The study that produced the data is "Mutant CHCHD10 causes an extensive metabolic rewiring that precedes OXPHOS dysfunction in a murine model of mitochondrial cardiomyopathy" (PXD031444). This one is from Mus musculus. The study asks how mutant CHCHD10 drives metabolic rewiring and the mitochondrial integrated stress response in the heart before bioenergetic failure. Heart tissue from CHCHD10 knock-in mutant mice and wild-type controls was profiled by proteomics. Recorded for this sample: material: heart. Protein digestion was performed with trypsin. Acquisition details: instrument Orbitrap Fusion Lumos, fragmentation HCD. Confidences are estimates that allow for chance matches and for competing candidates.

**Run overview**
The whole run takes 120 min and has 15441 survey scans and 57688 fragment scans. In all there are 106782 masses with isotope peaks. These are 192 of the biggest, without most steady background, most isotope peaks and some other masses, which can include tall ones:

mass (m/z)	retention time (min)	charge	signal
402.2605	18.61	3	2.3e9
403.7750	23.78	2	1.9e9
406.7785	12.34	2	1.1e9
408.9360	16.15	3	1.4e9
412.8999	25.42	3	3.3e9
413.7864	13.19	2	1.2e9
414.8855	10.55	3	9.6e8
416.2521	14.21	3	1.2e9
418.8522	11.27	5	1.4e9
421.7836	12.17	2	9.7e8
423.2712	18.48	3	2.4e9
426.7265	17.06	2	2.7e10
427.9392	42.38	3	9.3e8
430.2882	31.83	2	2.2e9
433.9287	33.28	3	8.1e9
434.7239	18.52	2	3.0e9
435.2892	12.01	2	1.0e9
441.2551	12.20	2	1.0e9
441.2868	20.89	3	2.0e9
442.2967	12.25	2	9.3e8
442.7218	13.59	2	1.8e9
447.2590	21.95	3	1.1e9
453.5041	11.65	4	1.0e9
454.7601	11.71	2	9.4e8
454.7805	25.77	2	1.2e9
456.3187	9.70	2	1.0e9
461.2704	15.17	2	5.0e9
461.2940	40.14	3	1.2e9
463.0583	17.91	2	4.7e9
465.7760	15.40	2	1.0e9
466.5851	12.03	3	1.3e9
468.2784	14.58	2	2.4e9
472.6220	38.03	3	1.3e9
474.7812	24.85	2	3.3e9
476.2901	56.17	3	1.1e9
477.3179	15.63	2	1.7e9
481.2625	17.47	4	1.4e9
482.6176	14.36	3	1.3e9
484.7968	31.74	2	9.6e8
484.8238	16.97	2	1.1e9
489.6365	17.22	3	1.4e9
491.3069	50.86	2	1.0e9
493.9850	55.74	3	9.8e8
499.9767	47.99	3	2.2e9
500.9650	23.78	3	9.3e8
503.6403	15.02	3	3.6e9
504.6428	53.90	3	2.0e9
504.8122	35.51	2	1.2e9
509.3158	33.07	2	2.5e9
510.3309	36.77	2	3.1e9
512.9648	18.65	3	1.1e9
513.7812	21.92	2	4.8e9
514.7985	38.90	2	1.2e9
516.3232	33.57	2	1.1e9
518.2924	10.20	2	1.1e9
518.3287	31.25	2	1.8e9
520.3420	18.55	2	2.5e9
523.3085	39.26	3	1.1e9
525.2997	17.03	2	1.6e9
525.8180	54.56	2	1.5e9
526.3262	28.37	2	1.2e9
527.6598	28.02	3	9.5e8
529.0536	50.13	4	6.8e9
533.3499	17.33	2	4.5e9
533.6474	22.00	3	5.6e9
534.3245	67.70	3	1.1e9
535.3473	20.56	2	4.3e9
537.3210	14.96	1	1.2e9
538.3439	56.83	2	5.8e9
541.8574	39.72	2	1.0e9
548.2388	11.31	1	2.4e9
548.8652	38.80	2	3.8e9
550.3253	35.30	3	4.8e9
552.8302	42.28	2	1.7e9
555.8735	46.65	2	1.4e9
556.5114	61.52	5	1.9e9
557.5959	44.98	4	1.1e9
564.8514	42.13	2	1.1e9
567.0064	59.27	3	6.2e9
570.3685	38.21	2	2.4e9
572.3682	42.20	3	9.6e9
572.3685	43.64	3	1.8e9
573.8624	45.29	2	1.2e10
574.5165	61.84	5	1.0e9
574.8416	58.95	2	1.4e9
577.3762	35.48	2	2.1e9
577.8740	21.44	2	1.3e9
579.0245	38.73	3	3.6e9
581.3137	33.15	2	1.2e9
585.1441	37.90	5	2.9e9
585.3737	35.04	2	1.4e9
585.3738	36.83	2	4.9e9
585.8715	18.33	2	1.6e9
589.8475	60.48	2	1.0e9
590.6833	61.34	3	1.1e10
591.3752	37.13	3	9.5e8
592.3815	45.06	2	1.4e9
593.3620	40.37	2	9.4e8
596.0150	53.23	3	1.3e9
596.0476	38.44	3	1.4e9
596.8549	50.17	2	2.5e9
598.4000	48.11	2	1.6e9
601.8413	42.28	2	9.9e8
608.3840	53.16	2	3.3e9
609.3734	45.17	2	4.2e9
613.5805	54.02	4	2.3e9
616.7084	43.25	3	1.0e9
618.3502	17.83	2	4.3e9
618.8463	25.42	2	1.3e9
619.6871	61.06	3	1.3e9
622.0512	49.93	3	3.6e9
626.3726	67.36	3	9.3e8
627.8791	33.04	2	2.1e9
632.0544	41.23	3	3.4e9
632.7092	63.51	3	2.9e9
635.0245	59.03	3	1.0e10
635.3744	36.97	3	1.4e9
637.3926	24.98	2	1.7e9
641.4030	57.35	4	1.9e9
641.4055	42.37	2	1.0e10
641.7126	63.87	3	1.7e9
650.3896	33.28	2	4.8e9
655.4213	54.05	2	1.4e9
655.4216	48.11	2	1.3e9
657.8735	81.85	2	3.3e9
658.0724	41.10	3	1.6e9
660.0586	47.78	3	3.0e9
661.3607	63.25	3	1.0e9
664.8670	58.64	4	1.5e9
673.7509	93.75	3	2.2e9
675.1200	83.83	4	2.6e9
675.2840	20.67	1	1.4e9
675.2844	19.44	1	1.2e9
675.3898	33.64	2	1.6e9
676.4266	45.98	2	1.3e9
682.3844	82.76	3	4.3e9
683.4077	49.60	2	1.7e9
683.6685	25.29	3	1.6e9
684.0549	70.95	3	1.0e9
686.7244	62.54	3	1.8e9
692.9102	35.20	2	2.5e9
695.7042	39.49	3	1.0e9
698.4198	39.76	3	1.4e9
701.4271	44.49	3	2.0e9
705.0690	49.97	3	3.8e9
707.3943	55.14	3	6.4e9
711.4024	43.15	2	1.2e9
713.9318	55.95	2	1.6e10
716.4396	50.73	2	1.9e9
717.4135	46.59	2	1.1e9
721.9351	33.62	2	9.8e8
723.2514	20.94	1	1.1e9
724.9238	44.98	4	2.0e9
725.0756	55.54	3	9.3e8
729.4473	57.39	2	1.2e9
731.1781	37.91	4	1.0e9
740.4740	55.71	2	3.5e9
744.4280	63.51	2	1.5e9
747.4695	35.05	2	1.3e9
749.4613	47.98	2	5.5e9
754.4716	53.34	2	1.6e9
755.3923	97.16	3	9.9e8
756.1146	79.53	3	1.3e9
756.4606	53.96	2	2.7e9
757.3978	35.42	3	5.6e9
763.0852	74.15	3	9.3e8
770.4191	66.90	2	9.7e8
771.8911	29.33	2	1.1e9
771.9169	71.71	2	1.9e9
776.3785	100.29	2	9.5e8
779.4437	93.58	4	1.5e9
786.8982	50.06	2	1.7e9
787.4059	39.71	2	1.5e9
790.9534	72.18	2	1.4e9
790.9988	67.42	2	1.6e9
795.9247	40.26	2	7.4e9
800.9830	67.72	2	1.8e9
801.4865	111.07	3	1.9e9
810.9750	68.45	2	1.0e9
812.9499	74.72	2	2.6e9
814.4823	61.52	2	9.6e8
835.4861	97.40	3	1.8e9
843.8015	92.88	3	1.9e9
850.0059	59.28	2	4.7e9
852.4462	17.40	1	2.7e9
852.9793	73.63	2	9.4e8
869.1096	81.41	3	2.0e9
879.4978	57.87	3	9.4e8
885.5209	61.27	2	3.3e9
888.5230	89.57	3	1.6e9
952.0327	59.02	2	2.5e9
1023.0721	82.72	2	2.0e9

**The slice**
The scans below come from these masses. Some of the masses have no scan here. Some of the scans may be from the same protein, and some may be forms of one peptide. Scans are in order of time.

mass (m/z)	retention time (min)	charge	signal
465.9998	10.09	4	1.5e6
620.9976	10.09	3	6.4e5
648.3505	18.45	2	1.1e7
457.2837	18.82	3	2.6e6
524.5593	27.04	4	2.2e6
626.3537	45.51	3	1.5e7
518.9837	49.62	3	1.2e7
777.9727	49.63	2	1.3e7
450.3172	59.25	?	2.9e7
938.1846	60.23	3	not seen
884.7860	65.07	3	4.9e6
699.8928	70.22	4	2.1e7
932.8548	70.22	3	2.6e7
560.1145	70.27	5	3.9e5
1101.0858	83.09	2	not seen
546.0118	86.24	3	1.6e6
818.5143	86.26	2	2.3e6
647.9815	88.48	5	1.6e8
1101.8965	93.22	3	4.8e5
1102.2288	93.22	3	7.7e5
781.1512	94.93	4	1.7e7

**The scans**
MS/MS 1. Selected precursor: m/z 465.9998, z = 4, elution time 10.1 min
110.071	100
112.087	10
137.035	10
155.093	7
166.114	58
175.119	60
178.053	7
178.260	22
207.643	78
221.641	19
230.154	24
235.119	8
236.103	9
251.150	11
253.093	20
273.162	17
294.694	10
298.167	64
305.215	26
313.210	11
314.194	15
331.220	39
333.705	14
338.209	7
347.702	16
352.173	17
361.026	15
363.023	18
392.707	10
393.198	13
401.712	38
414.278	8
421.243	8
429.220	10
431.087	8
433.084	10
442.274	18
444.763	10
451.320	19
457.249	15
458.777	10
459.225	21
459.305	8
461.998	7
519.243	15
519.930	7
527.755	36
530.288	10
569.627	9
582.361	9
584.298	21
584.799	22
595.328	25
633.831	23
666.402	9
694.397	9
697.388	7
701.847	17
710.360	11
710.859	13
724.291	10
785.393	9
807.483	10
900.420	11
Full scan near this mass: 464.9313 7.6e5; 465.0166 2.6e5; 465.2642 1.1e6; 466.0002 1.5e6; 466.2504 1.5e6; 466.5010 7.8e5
Best match: (+304.21)-HH(+15.99)VLHDQEVDRR
Conf.: 90%
Other contenders: -
Protein: 2-oxoglutarate dehydrogenase-like, mitochondrial (Ogdhl, E9Q7L0)
Ion assignments:
* 110.07 = imm. H
* 112.09 = imm. R-NH3
* 166.11 = y2(2+)
* 175.12 = y1
* 221.64 = b1(2+)
* 251.15 = internal LH
* 253.09 = internal HD
* 273.16 = y4(2+)
* 298.17 = b2(2+)
* 305.22 = intact tag
* 313.21 = y2-H2O
* 314.19 = y2-NH3
* 331.22 = y2
* 347.70 = b3(2+)
* 352.17 = y8(3+)
* 392.71 = y6-H2O(2+)
* 393.20 = y6-NH3(2+)
* 401.71 = y6(2+)
* 414.28 = a1
* 429.22 = y3-NH3
* 442.27 = b1
* 459.23 = y7(2+)
* 519.24 = y8-NH3(2+)
* 527.76 = y8(2+)
* 530.29 = b6(2+)
* 584.30 = y9(2+)
* 584.80 = y9(2+)+i
* 595.33 = b2
* 633.83 = y10(2+)
* 666.40 = a3
* 694.40 = b3
* 701.85 = y11-NH3(2+)
* 710.36 = y11(2+)
* 710.86 = y11(2+)+i
* 785.39 = y6-NH3
* 807.48 = b4
* 900.42 = y7-NH3

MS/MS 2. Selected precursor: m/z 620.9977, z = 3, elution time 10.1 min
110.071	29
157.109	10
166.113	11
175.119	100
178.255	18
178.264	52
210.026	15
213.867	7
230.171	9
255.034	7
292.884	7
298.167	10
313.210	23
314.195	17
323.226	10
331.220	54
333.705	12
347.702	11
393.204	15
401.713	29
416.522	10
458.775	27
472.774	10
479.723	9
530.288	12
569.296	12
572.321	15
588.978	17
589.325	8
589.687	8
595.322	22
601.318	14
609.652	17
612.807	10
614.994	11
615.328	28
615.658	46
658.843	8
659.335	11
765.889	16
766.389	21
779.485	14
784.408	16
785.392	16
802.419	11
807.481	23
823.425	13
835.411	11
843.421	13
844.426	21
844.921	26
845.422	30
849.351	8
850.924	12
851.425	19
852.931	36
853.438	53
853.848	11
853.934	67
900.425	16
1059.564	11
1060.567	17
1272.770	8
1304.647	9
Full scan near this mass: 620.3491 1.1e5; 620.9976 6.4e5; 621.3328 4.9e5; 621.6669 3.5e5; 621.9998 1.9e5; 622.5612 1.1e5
Best match: (+304.21)-H(+15.99)HVLHDQEVDRR
Conf.: 40%
Other contenders: (+304.21)-HH(+15.99)VLHDQEVDRR, probability 35%
These differ only in where the modification sits.
Protein: 2-oxoglutarate dehydrogenase-like, mitochondrial (Ogdhl, E9Q7L0), if the peptide is right
Ion assignments, assuming the first:
* 110.07 = imm. H
* 157.11 = y1-H2O
* 166.11 = y2(2+)
* 175.12 = y1
* 298.17 = b2(2+)
* 313.21 = y2-H2O
* 314.20 = y2-NH3
* 331.22 = y2
* 347.70 = b3(2+)
* 393.20 = y6-NH3(2+)
* 401.71 = y6(2+)
* 472.77 = b5(2+)
* 530.29 = b6(2+)
* 595.32 = b2
* 614.99 = precursor-H2O(3+)
* 615.33 = precursor-NH3(3+)
* 615.66 = precursor-NH3(3+)+i
* 658.84 = b8(2+)
* 765.89 = b10(2+)
* 766.39 = b10(2+)+i
* 779.49 = a4
* 784.41 = y6-H2O
* 785.39 = y6-NH3
* 802.42 = y6
* 807.48 = b4
* 900.43 = y7-NH3
* 1059.56 = b6

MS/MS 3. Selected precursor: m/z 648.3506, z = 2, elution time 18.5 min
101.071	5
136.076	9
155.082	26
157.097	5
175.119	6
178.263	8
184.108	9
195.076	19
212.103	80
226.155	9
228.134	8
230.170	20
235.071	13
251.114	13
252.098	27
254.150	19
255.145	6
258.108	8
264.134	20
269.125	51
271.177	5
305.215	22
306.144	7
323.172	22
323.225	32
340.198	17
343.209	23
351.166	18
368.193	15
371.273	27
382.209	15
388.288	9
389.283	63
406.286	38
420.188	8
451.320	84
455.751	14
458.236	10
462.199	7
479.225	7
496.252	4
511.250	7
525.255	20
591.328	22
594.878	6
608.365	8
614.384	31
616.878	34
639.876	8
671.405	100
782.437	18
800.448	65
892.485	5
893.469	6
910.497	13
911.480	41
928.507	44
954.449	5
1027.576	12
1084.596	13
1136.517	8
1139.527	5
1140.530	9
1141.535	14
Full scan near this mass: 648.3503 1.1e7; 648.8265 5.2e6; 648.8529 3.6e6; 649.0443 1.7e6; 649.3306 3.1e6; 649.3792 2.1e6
Best match: NPGVQEGYK(+304.21)
Conf.: 99%
Other contenders: -
Protein: Bifunctional phosphoribosylaminoimidazole carboxylase/phosphoribosylaminoimidazole succinocarboxamide synthetase (Paics, Q9DCL9)
Ion assignments:
* 101.07 = imm. Q
* 136.08 = imm. Y
* 155.08 = internal PG
* 157.10 = internal GV
* 184.11 = a2
* 195.08 = b2-NH3
* 212.10 = b2
* 228.13 = internal VQ
* 251.11 = b3-H2O
* 252.10 = b3-NH3
* 254.15 = internal PGV
* 258.11 = internal QE
* 269.13 = b3
* 305.22 = intact tag
* 340.20 = a4
* 351.17 = b4-NH3
* 368.19 = b4
* 382.21 = internal PGVQ
* 451.32 = y1
* 455.75 = y5-H2O(2+)
* 479.23 = b5-NH3
* 496.25 = b5
* 511.25 = internal PGVQE
* 591.33 = y8(2+)
* 614.38 = y2
* 671.41 = y3
* 782.44 = y4-H2O
* 800.45 = y4
* 910.50 = y5-H2O
* 911.48 = y5-NH3
* 928.51 = y5
* 1027.58 = y6
* 1084.60 = y7

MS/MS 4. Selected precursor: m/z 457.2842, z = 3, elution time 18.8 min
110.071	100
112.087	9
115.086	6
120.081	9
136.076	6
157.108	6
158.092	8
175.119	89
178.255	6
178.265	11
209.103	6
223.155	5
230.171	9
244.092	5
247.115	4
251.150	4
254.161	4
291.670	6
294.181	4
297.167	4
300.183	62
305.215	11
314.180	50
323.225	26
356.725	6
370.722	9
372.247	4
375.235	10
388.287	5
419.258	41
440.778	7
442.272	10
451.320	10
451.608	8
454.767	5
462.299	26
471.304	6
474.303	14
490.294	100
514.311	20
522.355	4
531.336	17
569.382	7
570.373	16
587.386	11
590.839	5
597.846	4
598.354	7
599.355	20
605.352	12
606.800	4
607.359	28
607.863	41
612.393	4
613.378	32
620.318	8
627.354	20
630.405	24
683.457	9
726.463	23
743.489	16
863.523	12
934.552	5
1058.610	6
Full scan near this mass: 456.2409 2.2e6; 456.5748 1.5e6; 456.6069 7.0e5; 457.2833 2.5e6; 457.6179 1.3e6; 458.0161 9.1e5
Best match: (+304.21)-NAHLVSLRR
Conf.: 99%
Other contenders: -
Protein: 2-oxoglutarate dehydrogenase-like, mitochondrial (Ogdhl, E9Q7L0)
Ion assignments:
* 110.07 = imm. H
* 112.09 = imm. R-NH3
* 157.11 = y1-H2O
* 158.09 = y1-NH3
* 175.12 = y1
* 209.10 = internal AH
* 223.16 = internal HL-CO
* 251.15 = internal HL
* 305.22 = intact tag
* 314.18 = b3(2+)
* 370.72 = b4(2+)
* 372.25 = y6(2+)
* 419.26 = b1
* 440.78 = y7(2+)
* 451.61 = precursor-NH3(3+)
* 454.77 = b6-H2O(2+)
* 462.30 = a2
* 490.29 = b2
* 514.31 = y4-NH3
* 531.34 = y4
* 599.36 = a3
* 612.39 = y5-H2O
* 613.38 = y5-NH3
* 627.35 = b3
* 630.41 = y5
* 726.46 = y6-NH3
* 743.49 = y6
* 863.52 = y7-NH3
* 934.55 = y8-NH3

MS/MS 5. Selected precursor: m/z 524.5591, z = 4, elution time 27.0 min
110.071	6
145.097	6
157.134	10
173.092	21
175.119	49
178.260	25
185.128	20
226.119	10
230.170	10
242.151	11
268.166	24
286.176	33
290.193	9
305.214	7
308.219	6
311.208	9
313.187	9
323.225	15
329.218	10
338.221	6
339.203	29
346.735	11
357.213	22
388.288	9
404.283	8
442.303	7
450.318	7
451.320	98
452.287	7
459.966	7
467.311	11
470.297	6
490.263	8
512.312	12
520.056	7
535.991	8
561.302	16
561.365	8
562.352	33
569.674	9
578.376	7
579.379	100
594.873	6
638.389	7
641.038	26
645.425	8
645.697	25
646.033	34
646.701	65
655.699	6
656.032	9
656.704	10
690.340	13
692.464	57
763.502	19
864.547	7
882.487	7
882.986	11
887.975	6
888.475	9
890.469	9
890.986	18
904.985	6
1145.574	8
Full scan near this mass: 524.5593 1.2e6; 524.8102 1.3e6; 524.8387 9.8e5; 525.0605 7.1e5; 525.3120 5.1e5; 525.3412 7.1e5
Best match: (+304.21)-GRK(+304.21)PSASLEATVDR
Conf.: 99%
Other contenders: -
Protein: Small ribosomal subunit protein mS31 (Mrps31, Q61733)
Ion assignments:
* 175.12 = y1
* 305.21 = intact tag
* 467.31 = b3-NH3(2+)
* 490.26 = y4
* 512.31 = b9(3+)
* 520.06 = precursor-H2O(4+)
* 535.99 = b10(3+)
* 561.30 = y5
* 569.67 = b11(3+)
* 594.87 = b6-NH3(2+)
* 638.39 = b7-NH3(2+)
* 641.04 = b13(3+)
* 690.34 = y6
* 1145.57 = y11

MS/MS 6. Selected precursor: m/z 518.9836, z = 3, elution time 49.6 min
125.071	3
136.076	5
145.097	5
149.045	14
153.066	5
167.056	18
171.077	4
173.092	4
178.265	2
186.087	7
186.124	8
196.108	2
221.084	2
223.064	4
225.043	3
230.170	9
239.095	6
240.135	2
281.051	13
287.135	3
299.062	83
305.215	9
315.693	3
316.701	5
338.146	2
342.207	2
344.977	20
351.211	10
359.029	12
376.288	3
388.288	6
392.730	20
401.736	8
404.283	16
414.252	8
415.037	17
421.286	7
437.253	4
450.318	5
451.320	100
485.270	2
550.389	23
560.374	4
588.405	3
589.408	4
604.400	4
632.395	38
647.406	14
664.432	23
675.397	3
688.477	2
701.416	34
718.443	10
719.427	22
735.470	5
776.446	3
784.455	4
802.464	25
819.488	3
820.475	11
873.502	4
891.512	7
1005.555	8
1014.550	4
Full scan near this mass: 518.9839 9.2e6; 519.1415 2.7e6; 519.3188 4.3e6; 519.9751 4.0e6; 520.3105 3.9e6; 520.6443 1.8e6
Best match: (+304.21)-VDLSTANVK(+304.21)
Conf.: 99%
Other contenders: -
Protein: Small ribosomal subunit protein mS31 (Mrps31, Q61733)
Ion assignments:
* 145.10 = internal TA-CO
* 173.09 = internal TA
* 186.09 = internal AN
* 287.14 = internal TAN
* 305.22 = intact tag
* 376.29 = a1
* 404.28 = b1
* 451.32 = y1
* 550.39 = y2
* 604.40 = a3
* 632.40 = b3
* 647.41 = y3-NH3
* 664.43 = y3
* 701.42 = b4-H2O
* 718.44 = y4-NH3
* 719.43 = b4
* 735.47 = y4
* 802.46 = b5-H2O
* 819.49 = y5-NH3
* 820.48 = b5
* 873.50 = b6-H2O
* 891.51 = b6
* 1005.56 = b7

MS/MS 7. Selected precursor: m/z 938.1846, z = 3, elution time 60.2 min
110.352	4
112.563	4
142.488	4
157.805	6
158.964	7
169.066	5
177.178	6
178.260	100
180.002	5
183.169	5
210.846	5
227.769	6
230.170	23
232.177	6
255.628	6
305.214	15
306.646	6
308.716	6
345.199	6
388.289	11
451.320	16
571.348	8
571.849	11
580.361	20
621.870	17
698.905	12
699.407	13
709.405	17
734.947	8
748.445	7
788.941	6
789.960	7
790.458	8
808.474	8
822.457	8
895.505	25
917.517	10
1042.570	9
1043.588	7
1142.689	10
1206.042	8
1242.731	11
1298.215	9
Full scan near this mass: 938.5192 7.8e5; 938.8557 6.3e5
Best match: (+304.21)-QK(+304.21)FETPGVM(+15.99)QFSVEEK(+304.21)
Conf.: 99%
Other contenders: -
Protein: 2-oxoglutarate dehydrogenase-like, mitochondrial (Ogdhl, E9Q7L0)
Ion assignments:
* 305.21 = intact tag
* 451.32 = y1
* 571.35 = b4(2+)
* 571.85 = b4(2+)+i
* 580.36 = y2
* 621.87 = b5(2+)
* 698.91 = b7(2+)
* 699.41 = b7(2+)+i
* 709.41 = y3
* 748.45 = b8(2+)
* 790.46 = y4-H2O
* 808.47 = y4
* 895.51 = y5
* 1042.57 = y6
* 1242.73 = b5

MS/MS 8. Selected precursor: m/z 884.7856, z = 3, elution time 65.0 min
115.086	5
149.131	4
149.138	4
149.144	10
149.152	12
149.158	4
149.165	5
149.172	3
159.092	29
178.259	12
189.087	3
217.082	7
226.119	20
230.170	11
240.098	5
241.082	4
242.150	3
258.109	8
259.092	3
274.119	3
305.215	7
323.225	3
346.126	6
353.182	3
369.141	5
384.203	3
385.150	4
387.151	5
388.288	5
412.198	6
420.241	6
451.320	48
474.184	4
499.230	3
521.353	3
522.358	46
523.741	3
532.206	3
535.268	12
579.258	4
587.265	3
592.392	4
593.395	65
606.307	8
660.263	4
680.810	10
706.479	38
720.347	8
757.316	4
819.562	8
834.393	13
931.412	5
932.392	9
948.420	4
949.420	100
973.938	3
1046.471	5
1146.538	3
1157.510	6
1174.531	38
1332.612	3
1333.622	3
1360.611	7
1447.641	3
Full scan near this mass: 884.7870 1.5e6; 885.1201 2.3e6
Best match: (+304.21)-DDANNDPQWSEEQLIAAK(+304.21)
Conf.: 99%
Other contenders: -
Protein: Bifunctional phosphoribosylaminoimidazole carboxylase/phosphoribosylaminoimidazole succinocarboxamide synthetase (Paics, Q9DCL9)
Ion assignments:
* 159.09 = imm. W
* 189.09 = internal SE-CO
* 217.08 = internal SE
* 226.12 = internal PQ
* 240.10 = internal EQ-H2O
* 241.08 = internal EE-H2O
* 242.15 = internal QL
* 258.11 = internal EQ
* 259.09 = internal EE
* 274.12 = internal WS
* 305.22 = intact tag
* 346.13 = internal SEE
* 369.14 = internal EEQ-H2O
* 387.15 = internal EEQ
* 412.20 = internal PQW
* 420.24 = b1
* 451.32 = y1
* 474.18 = internal SEEQ
* 499.23 = internal PQWS
* 522.36 = y2
* 532.21 = internal WSEE
* 535.27 = b2
* 593.40 = y3
* 606.31 = b3
* 706.48 = y4
* 720.35 = b4
* 757.32 = internal PQWSEE
* 819.56 = y5
* 834.39 = b5
* 931.41 = b6-H2O
* 932.39 = b6-NH3
* 949.42 = b6
* 1046.47 = b7
* 1146.54 = a8
* 1157.51 = b8-NH3
* 1174.53 = b8
* 1332.61 = a9
* 1333.62 = a9+i
* 1360.61 = b9
* 1447.64 = b10

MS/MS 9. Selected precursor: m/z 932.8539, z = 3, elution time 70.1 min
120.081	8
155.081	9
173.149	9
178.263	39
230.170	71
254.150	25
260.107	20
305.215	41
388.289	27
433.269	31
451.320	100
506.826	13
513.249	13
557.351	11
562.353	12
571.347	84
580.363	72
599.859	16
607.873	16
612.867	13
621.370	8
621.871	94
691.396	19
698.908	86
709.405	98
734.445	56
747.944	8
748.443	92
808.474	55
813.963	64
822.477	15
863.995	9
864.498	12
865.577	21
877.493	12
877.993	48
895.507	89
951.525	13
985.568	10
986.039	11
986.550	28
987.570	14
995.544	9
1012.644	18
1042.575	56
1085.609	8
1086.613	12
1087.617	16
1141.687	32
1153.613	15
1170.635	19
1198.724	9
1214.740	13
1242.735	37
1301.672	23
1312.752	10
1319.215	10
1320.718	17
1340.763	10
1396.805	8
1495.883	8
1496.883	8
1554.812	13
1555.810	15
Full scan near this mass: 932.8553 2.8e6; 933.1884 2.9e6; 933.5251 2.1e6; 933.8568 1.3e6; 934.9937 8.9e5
Against scan 7, the neutral mass is about 15.99 Da lighter. The peaks in common include scan 7's b7(2+), b8(2+), y1, y2, y3, y4, y5 and y6.
Best match: (+304.21)-QK(+304.21)FETPGVMQFSVEEK(+304.21)
Conf.: 99%
Other contenders: -
Protein: 2-oxoglutarate dehydrogenase-like, mitochondrial (Ogdhl, E9Q7L0)
Ion assignments:
* 120.08 = imm. F
* 155.08 = internal PG
* 254.15 = internal PGV
* 260.11 = internal MQ
* 305.22 = intact tag
* 433.27 = b1
* 451.32 = y1
* 506.83 = b3(2+)
* 513.25 = internal PGVMQ
* 562.35 = y2-H2O
* 571.35 = b4(2+)
* 580.36 = y2
* 612.87 = b5-H2O(2+)
* 621.87 = b5(2+)
* 691.40 = y3-H2O
* 698.91 = b7(2+)
* 709.41 = y3
* 748.44 = b8(2+)
* 808.47 = y4
* 813.96 = b9(2+)
* 865.58 = b2
* 877.49 = y5-H2O
* 877.99 = b10(2+)
* 895.51 = y5
* 951.53 = b11(2+)
* 986.04 = b12-H2O(2+)
* 1012.64 = b3
* 1042.58 = y6
* 1141.69 = b4
* 1153.61 = y7-NH3
* 1170.64 = y7
* 1214.74 = a5
* 1242.74 = b5
* 1301.67 = y8
* 1396.81 = b7
* 1495.88 = b8
* 1496.88 = b8+i
* 1554.81 = y11
* 1555.81 = y11+i

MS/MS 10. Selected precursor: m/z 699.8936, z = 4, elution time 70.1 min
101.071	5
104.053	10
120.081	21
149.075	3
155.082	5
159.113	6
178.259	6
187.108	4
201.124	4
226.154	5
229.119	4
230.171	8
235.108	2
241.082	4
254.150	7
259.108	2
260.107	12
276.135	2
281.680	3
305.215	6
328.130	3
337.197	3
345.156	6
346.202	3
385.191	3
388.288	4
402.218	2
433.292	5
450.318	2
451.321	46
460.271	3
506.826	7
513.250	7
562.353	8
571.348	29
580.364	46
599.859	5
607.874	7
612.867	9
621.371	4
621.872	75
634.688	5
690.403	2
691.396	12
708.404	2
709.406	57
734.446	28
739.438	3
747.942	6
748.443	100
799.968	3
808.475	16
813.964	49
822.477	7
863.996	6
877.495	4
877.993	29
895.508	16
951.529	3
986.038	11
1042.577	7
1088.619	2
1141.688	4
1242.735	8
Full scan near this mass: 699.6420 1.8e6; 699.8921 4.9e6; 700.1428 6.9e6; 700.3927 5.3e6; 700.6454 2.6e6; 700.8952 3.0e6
The same neutral mass as scan 9, in a different charge state and at about the same time. Shared peaks include scan 9's b10(2+), b11(2+), y1, y2, y3, y4, y5 and y6.
Best match: (+304.21)-QK(+304.21)FETPGVMQFSVEEK(+304.21)
Conf.: 99%
Other contenders: -
Protein: 2-oxoglutarate dehydrogenase-like, mitochondrial (Ogdhl, E9Q7L0)
Ion assignments:
* 101.07 = imm. Q
* 104.05 = imm. M
* 120.08 = imm. F
* 155.08 = internal PG
* 159.11 = internal SV-CO
* 187.11 = internal SV
* 201.12 = internal VE-CO
* 229.12 = internal VE
* 235.11 = internal FS
* 254.15 = internal PGV
* 260.11 = internal MQ
* 276.14 = internal QF
* 281.68 = y2-H2O(2+)
* 305.22 = intact tag
* 346.20 = y3-H2O(2+)
* 385.19 = internal PGVM
* 433.29 = b2(2+)
* 451.32 = y1
* 506.83 = b3(2+)
* 513.25 = internal PGVMQ
* 562.35 = y2-H2O
* 571.35 = b4(2+)
* 580.36 = y2
* 612.87 = b5-H2O(2+)
* 621.87 = b5(2+)
* 691.40 = y3-H2O
* 709.41 = y3
* 739.44 = b8-H2O(2+)
* 748.44 = b8(2+)
* 808.48 = y4
* 813.96 = b9(2+)
* 877.50 = y5-H2O
* 877.99 = b10(2+)
* 895.51 = y5
* 951.53 = b11(2+)
* 986.04 = b12-H2O(2+)
* 1042.58 = y6
* 1141.69 = b4
* 1242.74 = b5

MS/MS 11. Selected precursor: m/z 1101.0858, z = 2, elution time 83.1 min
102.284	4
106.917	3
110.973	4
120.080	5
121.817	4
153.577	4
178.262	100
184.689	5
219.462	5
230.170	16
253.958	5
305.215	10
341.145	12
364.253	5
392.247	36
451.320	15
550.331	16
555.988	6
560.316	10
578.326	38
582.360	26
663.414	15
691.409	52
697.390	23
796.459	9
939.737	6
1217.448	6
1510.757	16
Best match: (+304.21)-SWLPQDC(+57.02)TLVDMK(+304.21)
Conf.: 99%
Other contenders: -
Protein: Bifunctional phosphoribosylaminoimidazole carboxylase/phosphoribosylaminoimidazole succinocarboxamide synthetase (Paics, Q9DCL9)
Ion assignments:
* 305.22 = intact tag
* 341.15 = internal PQD
* 364.25 = a1
* 392.25 = b1
* 451.32 = y1
* 550.33 = a2
* 560.32 = b2-H2O
* 578.33 = b2
* 582.36 = y2
* 663.41 = a3
* 691.41 = b3
* 697.39 = y3
* 796.46 = y4
* 1510.76 = y10

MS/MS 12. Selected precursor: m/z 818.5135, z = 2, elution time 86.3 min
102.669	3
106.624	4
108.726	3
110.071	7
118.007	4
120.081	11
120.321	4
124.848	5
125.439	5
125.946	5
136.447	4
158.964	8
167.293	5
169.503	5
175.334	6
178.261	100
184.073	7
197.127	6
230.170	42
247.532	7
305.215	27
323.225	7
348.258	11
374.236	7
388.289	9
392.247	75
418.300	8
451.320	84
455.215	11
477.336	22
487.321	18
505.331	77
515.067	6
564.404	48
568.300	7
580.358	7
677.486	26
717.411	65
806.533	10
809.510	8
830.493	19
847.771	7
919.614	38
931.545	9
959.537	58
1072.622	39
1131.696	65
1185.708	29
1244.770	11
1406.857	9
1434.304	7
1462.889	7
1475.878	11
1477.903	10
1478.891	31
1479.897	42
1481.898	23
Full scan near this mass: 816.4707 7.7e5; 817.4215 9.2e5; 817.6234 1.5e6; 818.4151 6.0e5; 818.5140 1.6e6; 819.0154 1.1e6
Best match: (+304.21)-SLPDLEILK(+304.21)
Conf.: 99%
Other contenders: -
Protein: F-box only protein 4 (Fbxo4, Q8CHQ0)
Ion assignments:
* 305.22 = intact tag
* 392.25 = b1
* 451.32 = y1
* 455.22 = internal PDLE
* 477.34 = a2
* 487.32 = b2-H2O
* 505.33 = b2
* 564.40 = y2
* 568.30 = internal PDLEI
* 677.49 = y3
* 717.41 = b4
* 806.53 = y4
* 809.51 = precursor-H2O(2+)
* 830.49 = b5
* 919.61 = y5
* 931.55 = a6
* 959.54 = b6
* 1072.62 = b7
* 1131.70 = y7
* 1185.71 = b8
* 1244.77 = y8

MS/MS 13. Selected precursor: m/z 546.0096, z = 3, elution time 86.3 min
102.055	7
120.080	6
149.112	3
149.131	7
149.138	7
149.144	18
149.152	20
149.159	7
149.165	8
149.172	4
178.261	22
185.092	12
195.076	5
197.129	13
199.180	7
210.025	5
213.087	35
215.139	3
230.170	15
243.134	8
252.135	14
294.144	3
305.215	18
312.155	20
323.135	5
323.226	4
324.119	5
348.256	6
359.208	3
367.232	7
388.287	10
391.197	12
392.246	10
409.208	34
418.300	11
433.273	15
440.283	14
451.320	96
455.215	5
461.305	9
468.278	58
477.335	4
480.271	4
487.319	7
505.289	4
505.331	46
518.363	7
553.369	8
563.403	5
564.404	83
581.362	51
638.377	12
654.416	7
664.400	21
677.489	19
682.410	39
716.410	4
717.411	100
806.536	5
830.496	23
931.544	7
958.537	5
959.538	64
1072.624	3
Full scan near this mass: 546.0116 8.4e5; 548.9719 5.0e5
Same neutral mass as scan 12, at another charge and at about the same time. Shared peaks include that scan's b4, b5, b6, b7, y1, y2, y3 and y4.
Best match: (+304.21)-SLPDLEILK(+304.21)
Conf.: 99%
Other contenders: -
Protein: F-box only protein 4 (Fbxo4, Q8CHQ0)
Ion assignments:
* 102.06 = imm. E
* 185.09 = internal PD-CO
* 213.09 = internal PD
* 215.14 = internal LE-CO
* 243.13 = internal LE
* 305.22 = intact tag
* 392.25 = b1
* 451.32 = y1
* 455.22 = internal PDLE
* 477.34 = a2
* 487.32 = b2-H2O
* 505.33 = b2
* 564.40 = y2
* 677.49 = y3
* 717.41 = b4
* 806.54 = y4
* 830.50 = b5
* 931.54 = a6
* 959.54 = b6
* 1072.62 = b7

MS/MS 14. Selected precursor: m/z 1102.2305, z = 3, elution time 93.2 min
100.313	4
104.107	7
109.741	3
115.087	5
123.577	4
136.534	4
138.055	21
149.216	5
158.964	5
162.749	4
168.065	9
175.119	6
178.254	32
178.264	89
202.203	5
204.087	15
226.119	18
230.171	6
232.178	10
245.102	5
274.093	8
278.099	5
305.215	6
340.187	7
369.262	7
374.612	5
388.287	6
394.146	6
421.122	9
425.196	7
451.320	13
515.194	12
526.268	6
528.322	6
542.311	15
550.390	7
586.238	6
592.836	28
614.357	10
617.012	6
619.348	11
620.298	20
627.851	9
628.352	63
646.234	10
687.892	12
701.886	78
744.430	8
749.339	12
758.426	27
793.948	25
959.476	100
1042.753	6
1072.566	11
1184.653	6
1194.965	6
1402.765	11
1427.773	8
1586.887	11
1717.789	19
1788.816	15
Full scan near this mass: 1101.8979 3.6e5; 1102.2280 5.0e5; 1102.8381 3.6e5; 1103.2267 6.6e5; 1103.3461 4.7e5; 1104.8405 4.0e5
Best match: (+304.21)-K(+304.21)C(+57.02)GETAFIAPQC(+57.02)EMIPIEWVC(+57.02)R at M+1
Conf.: 99%
Other contenders: -
Protein: Bifunctional phosphoribosylaminoimidazole carboxylase/phosphoribosylaminoimidazole succinocarboxamide synthetase (Paics, Q9DCL9)
Ion assignments:
* 175.12 = y1
* 226.12 = internal PQ
* 305.22 = intact tag
* 340.19 = internal PIE
* 369.26 = b1(2+)
* 421.12 = internal C(+57.02)EM
* 515.19 = internal PQC(+57.02)E
* 526.27 = internal PIEW
* 542.31 = b4(2+)
* 592.84 = b5(2+)
* 619.35 = b6-H2O(2+)
* 620.30 = y4
* 628.35 = b6(2+)
* 646.23 = internal PQC(+57.02)EM
* 701.89 = b7(2+)
* 749.34 = y5
* 758.43 = b8(2+)
* 793.95 = b9(2+)
* 959.48 = y7
* 1072.57 = y8
* 1184.65 = b5
* 1402.77 = b7
* 1586.89 = b9
* 1717.79 = y13
* 1788.82 = y14

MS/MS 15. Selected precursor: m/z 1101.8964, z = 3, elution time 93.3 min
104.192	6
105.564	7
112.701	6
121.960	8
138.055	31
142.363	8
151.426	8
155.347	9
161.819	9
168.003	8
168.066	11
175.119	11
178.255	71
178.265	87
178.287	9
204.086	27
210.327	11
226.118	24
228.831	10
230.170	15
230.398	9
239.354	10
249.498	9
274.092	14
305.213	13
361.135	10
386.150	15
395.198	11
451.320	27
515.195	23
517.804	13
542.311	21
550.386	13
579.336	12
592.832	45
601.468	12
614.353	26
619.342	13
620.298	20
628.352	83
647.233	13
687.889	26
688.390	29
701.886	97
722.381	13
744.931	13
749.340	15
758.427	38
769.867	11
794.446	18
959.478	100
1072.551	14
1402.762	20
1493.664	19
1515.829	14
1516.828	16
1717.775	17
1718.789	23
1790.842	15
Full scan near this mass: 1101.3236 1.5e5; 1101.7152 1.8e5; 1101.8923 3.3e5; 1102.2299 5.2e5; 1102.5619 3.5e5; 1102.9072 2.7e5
Best match: (+304.21)-K(+304.21)C(+57.02)GETAFIAPQC(+57.02)EMIPIEWVC(+57.02)R
Conf.: 99%
Other contenders: -
Protein: Bifunctional phosphoribosylaminoimidazole carboxylase/phosphoribosylaminoimidazole succinocarboxamide synthetase (Paics, Q9DCL9)
Ion assignments:
* 175.12 = y1
* 305.21 = intact tag
* 386.15 = internal PQC(+57.02)
* 515.20 = internal PQC(+57.02)E
* 542.31 = b4(2+)
* 592.83 = b5(2+)
* 619.34 = b6-H2O(2+)
* 620.30 = y4
* 628.35 = b6(2+)
* 701.89 = b7(2+)
* 749.34 = y5
* 758.43 = b8(2+)
* 959.48 = y7
* 1072.55 = y8
* 1402.76 = b7
* 1717.78 = y13
* 1718.79 = y13+i

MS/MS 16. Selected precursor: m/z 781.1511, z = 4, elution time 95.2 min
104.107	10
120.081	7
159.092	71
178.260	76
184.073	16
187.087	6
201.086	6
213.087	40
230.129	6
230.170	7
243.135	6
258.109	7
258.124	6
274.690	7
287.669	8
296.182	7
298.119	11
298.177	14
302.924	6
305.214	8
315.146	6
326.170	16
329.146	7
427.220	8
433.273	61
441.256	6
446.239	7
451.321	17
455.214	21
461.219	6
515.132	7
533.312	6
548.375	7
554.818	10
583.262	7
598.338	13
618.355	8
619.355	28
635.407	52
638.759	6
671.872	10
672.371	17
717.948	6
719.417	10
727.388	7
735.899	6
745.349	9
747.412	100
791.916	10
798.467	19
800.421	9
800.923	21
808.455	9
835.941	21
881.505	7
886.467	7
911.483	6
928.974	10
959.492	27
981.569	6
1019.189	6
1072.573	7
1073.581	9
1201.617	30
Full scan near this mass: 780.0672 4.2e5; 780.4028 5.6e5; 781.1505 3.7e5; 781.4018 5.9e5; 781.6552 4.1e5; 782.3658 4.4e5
Best match: (+304.21)-QWQPDIEWAEQFSGAVM(+15.99)YPSK(+304.21)
Conf.: 90%
Other contenders: -
Protein: NADH dehydrogenase [ubiquinone] iron-sulfur protein 2, mitochondrial (Ndufs2, Q91WD5)
Ion assignments:
* 120.08 = imm. F
* 159.09 = imm. W
* 201.09 = internal AE
* 213.09 = internal PD
* 230.13 = internal WA-CO
* 243.14 = internal IE
* 258.11 = internal EQ
* 258.12 = internal WA
* 305.21 = intact tag
* 315.15 = internal WQ
* 326.17 = internal PDI
* 329.15 = internal AEQ
* 433.27 = b1
* 451.32 = y1
* 455.21 = internal PDIE
* 619.36 = b2
* 635.41 = y3
* 719.42 = a3
* 747.41 = b3
* 798.47 = y4
* 881.51 = y5-CH4SO
* 959.49 = b5
* 1072.57 = b6
* 1073.58 = b6+i
* 1201.62 = b7

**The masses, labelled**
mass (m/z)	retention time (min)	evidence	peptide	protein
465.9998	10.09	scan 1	(+304.21)-HH(+15.99)VLHDQEVDRR	Ogdhl
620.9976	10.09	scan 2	(+304.21)-H(+15.99)HVLHDQEVDRR (only a guess)	Ogdhl, if the peptide is right
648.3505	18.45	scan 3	NPGVQEGYK(+304.21)	Paics
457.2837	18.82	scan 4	(+304.21)-NAHLVSLRR	Ogdhl
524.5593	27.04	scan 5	(+304.21)-GRK(+304.21)PSASLEATVDR	Mrps31
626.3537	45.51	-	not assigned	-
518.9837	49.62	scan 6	(+304.21)-VDLSTANVK(+304.21)	Mrps31
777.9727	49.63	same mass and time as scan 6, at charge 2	(+304.21)-VDLSTANVK(+304.21)	Mrps31
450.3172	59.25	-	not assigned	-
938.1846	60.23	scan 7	(+304.21)-QK(+304.21)FETPGVM(+15.99)QFSVEEK(+304.21)	Ogdhl
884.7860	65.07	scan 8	(+304.21)-DDANNDPQWSEEQLIAAK(+304.21)	Paics
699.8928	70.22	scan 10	(+304.21)-QK(+304.21)FETPGVMQFSVEEK(+304.21)	Ogdhl
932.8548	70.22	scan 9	(+304.21)-QK(+304.21)FETPGVMQFSVEEK(+304.21)	Ogdhl
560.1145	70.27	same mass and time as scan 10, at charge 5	(+304.21)-QK(+304.21)FETPGVMQFSVEEK(+304.21)	Ogdhl
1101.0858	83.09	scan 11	(+304.21)-SWLPQDC(+57.02)TLVDMK(+304.21)	Paics
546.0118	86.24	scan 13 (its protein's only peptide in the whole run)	(+304.21)-SLPDLEILK(+304.21)	Fbxo4 (rests on one peptide)
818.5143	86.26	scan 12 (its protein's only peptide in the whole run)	(+304.21)-SLPDLEILK(+304.21)	Fbxo4 (rests on one peptide)
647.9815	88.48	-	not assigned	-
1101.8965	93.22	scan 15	(+304.21)-K(+304.21)C(+57.02)GETAFIAPQC(+57.02)EMIPIEWVC(+57.02)R	Paics
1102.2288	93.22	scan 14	(+304.21)-K(+304.21)C(+57.02)GETAFIAPQC(+57.02)EMIPIEWVC(+57.02)R at M+1	Paics
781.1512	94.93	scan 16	(+304.21)-QWQPDIEWAEQFSGAVM(+15.99)YPSK(+304.21)	Ndufs2

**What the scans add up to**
- Scans 1, 4, 7, 9 and 10: 3 peptides of 2-oxoglutarate dehydrogenase-like, mitochondrial (Ogdhl, E9Q7L0). These scans cover residues 242-257, 693-704 and 1005-1013 of its 1029 residues. Scan 2 may belong here too.
- Scans 3, 8, 11, 14 and 15: 4 peptides of Bifunctional phosphoribosylaminoimidazole carboxylase/phosphoribosylaminoimidazole succinocarboxamide synthetase (Paics, Q9DCL9). These scans cover residues 80-101, 112-120, 132-149 and 179-191 of its 425 residues.
- Scans 5 and 6: 2 peptides of Small ribosomal subunit protein mS31 (Mrps31, Q61733). These scans cover residues 97-105 and 111-124 of its 384 residues.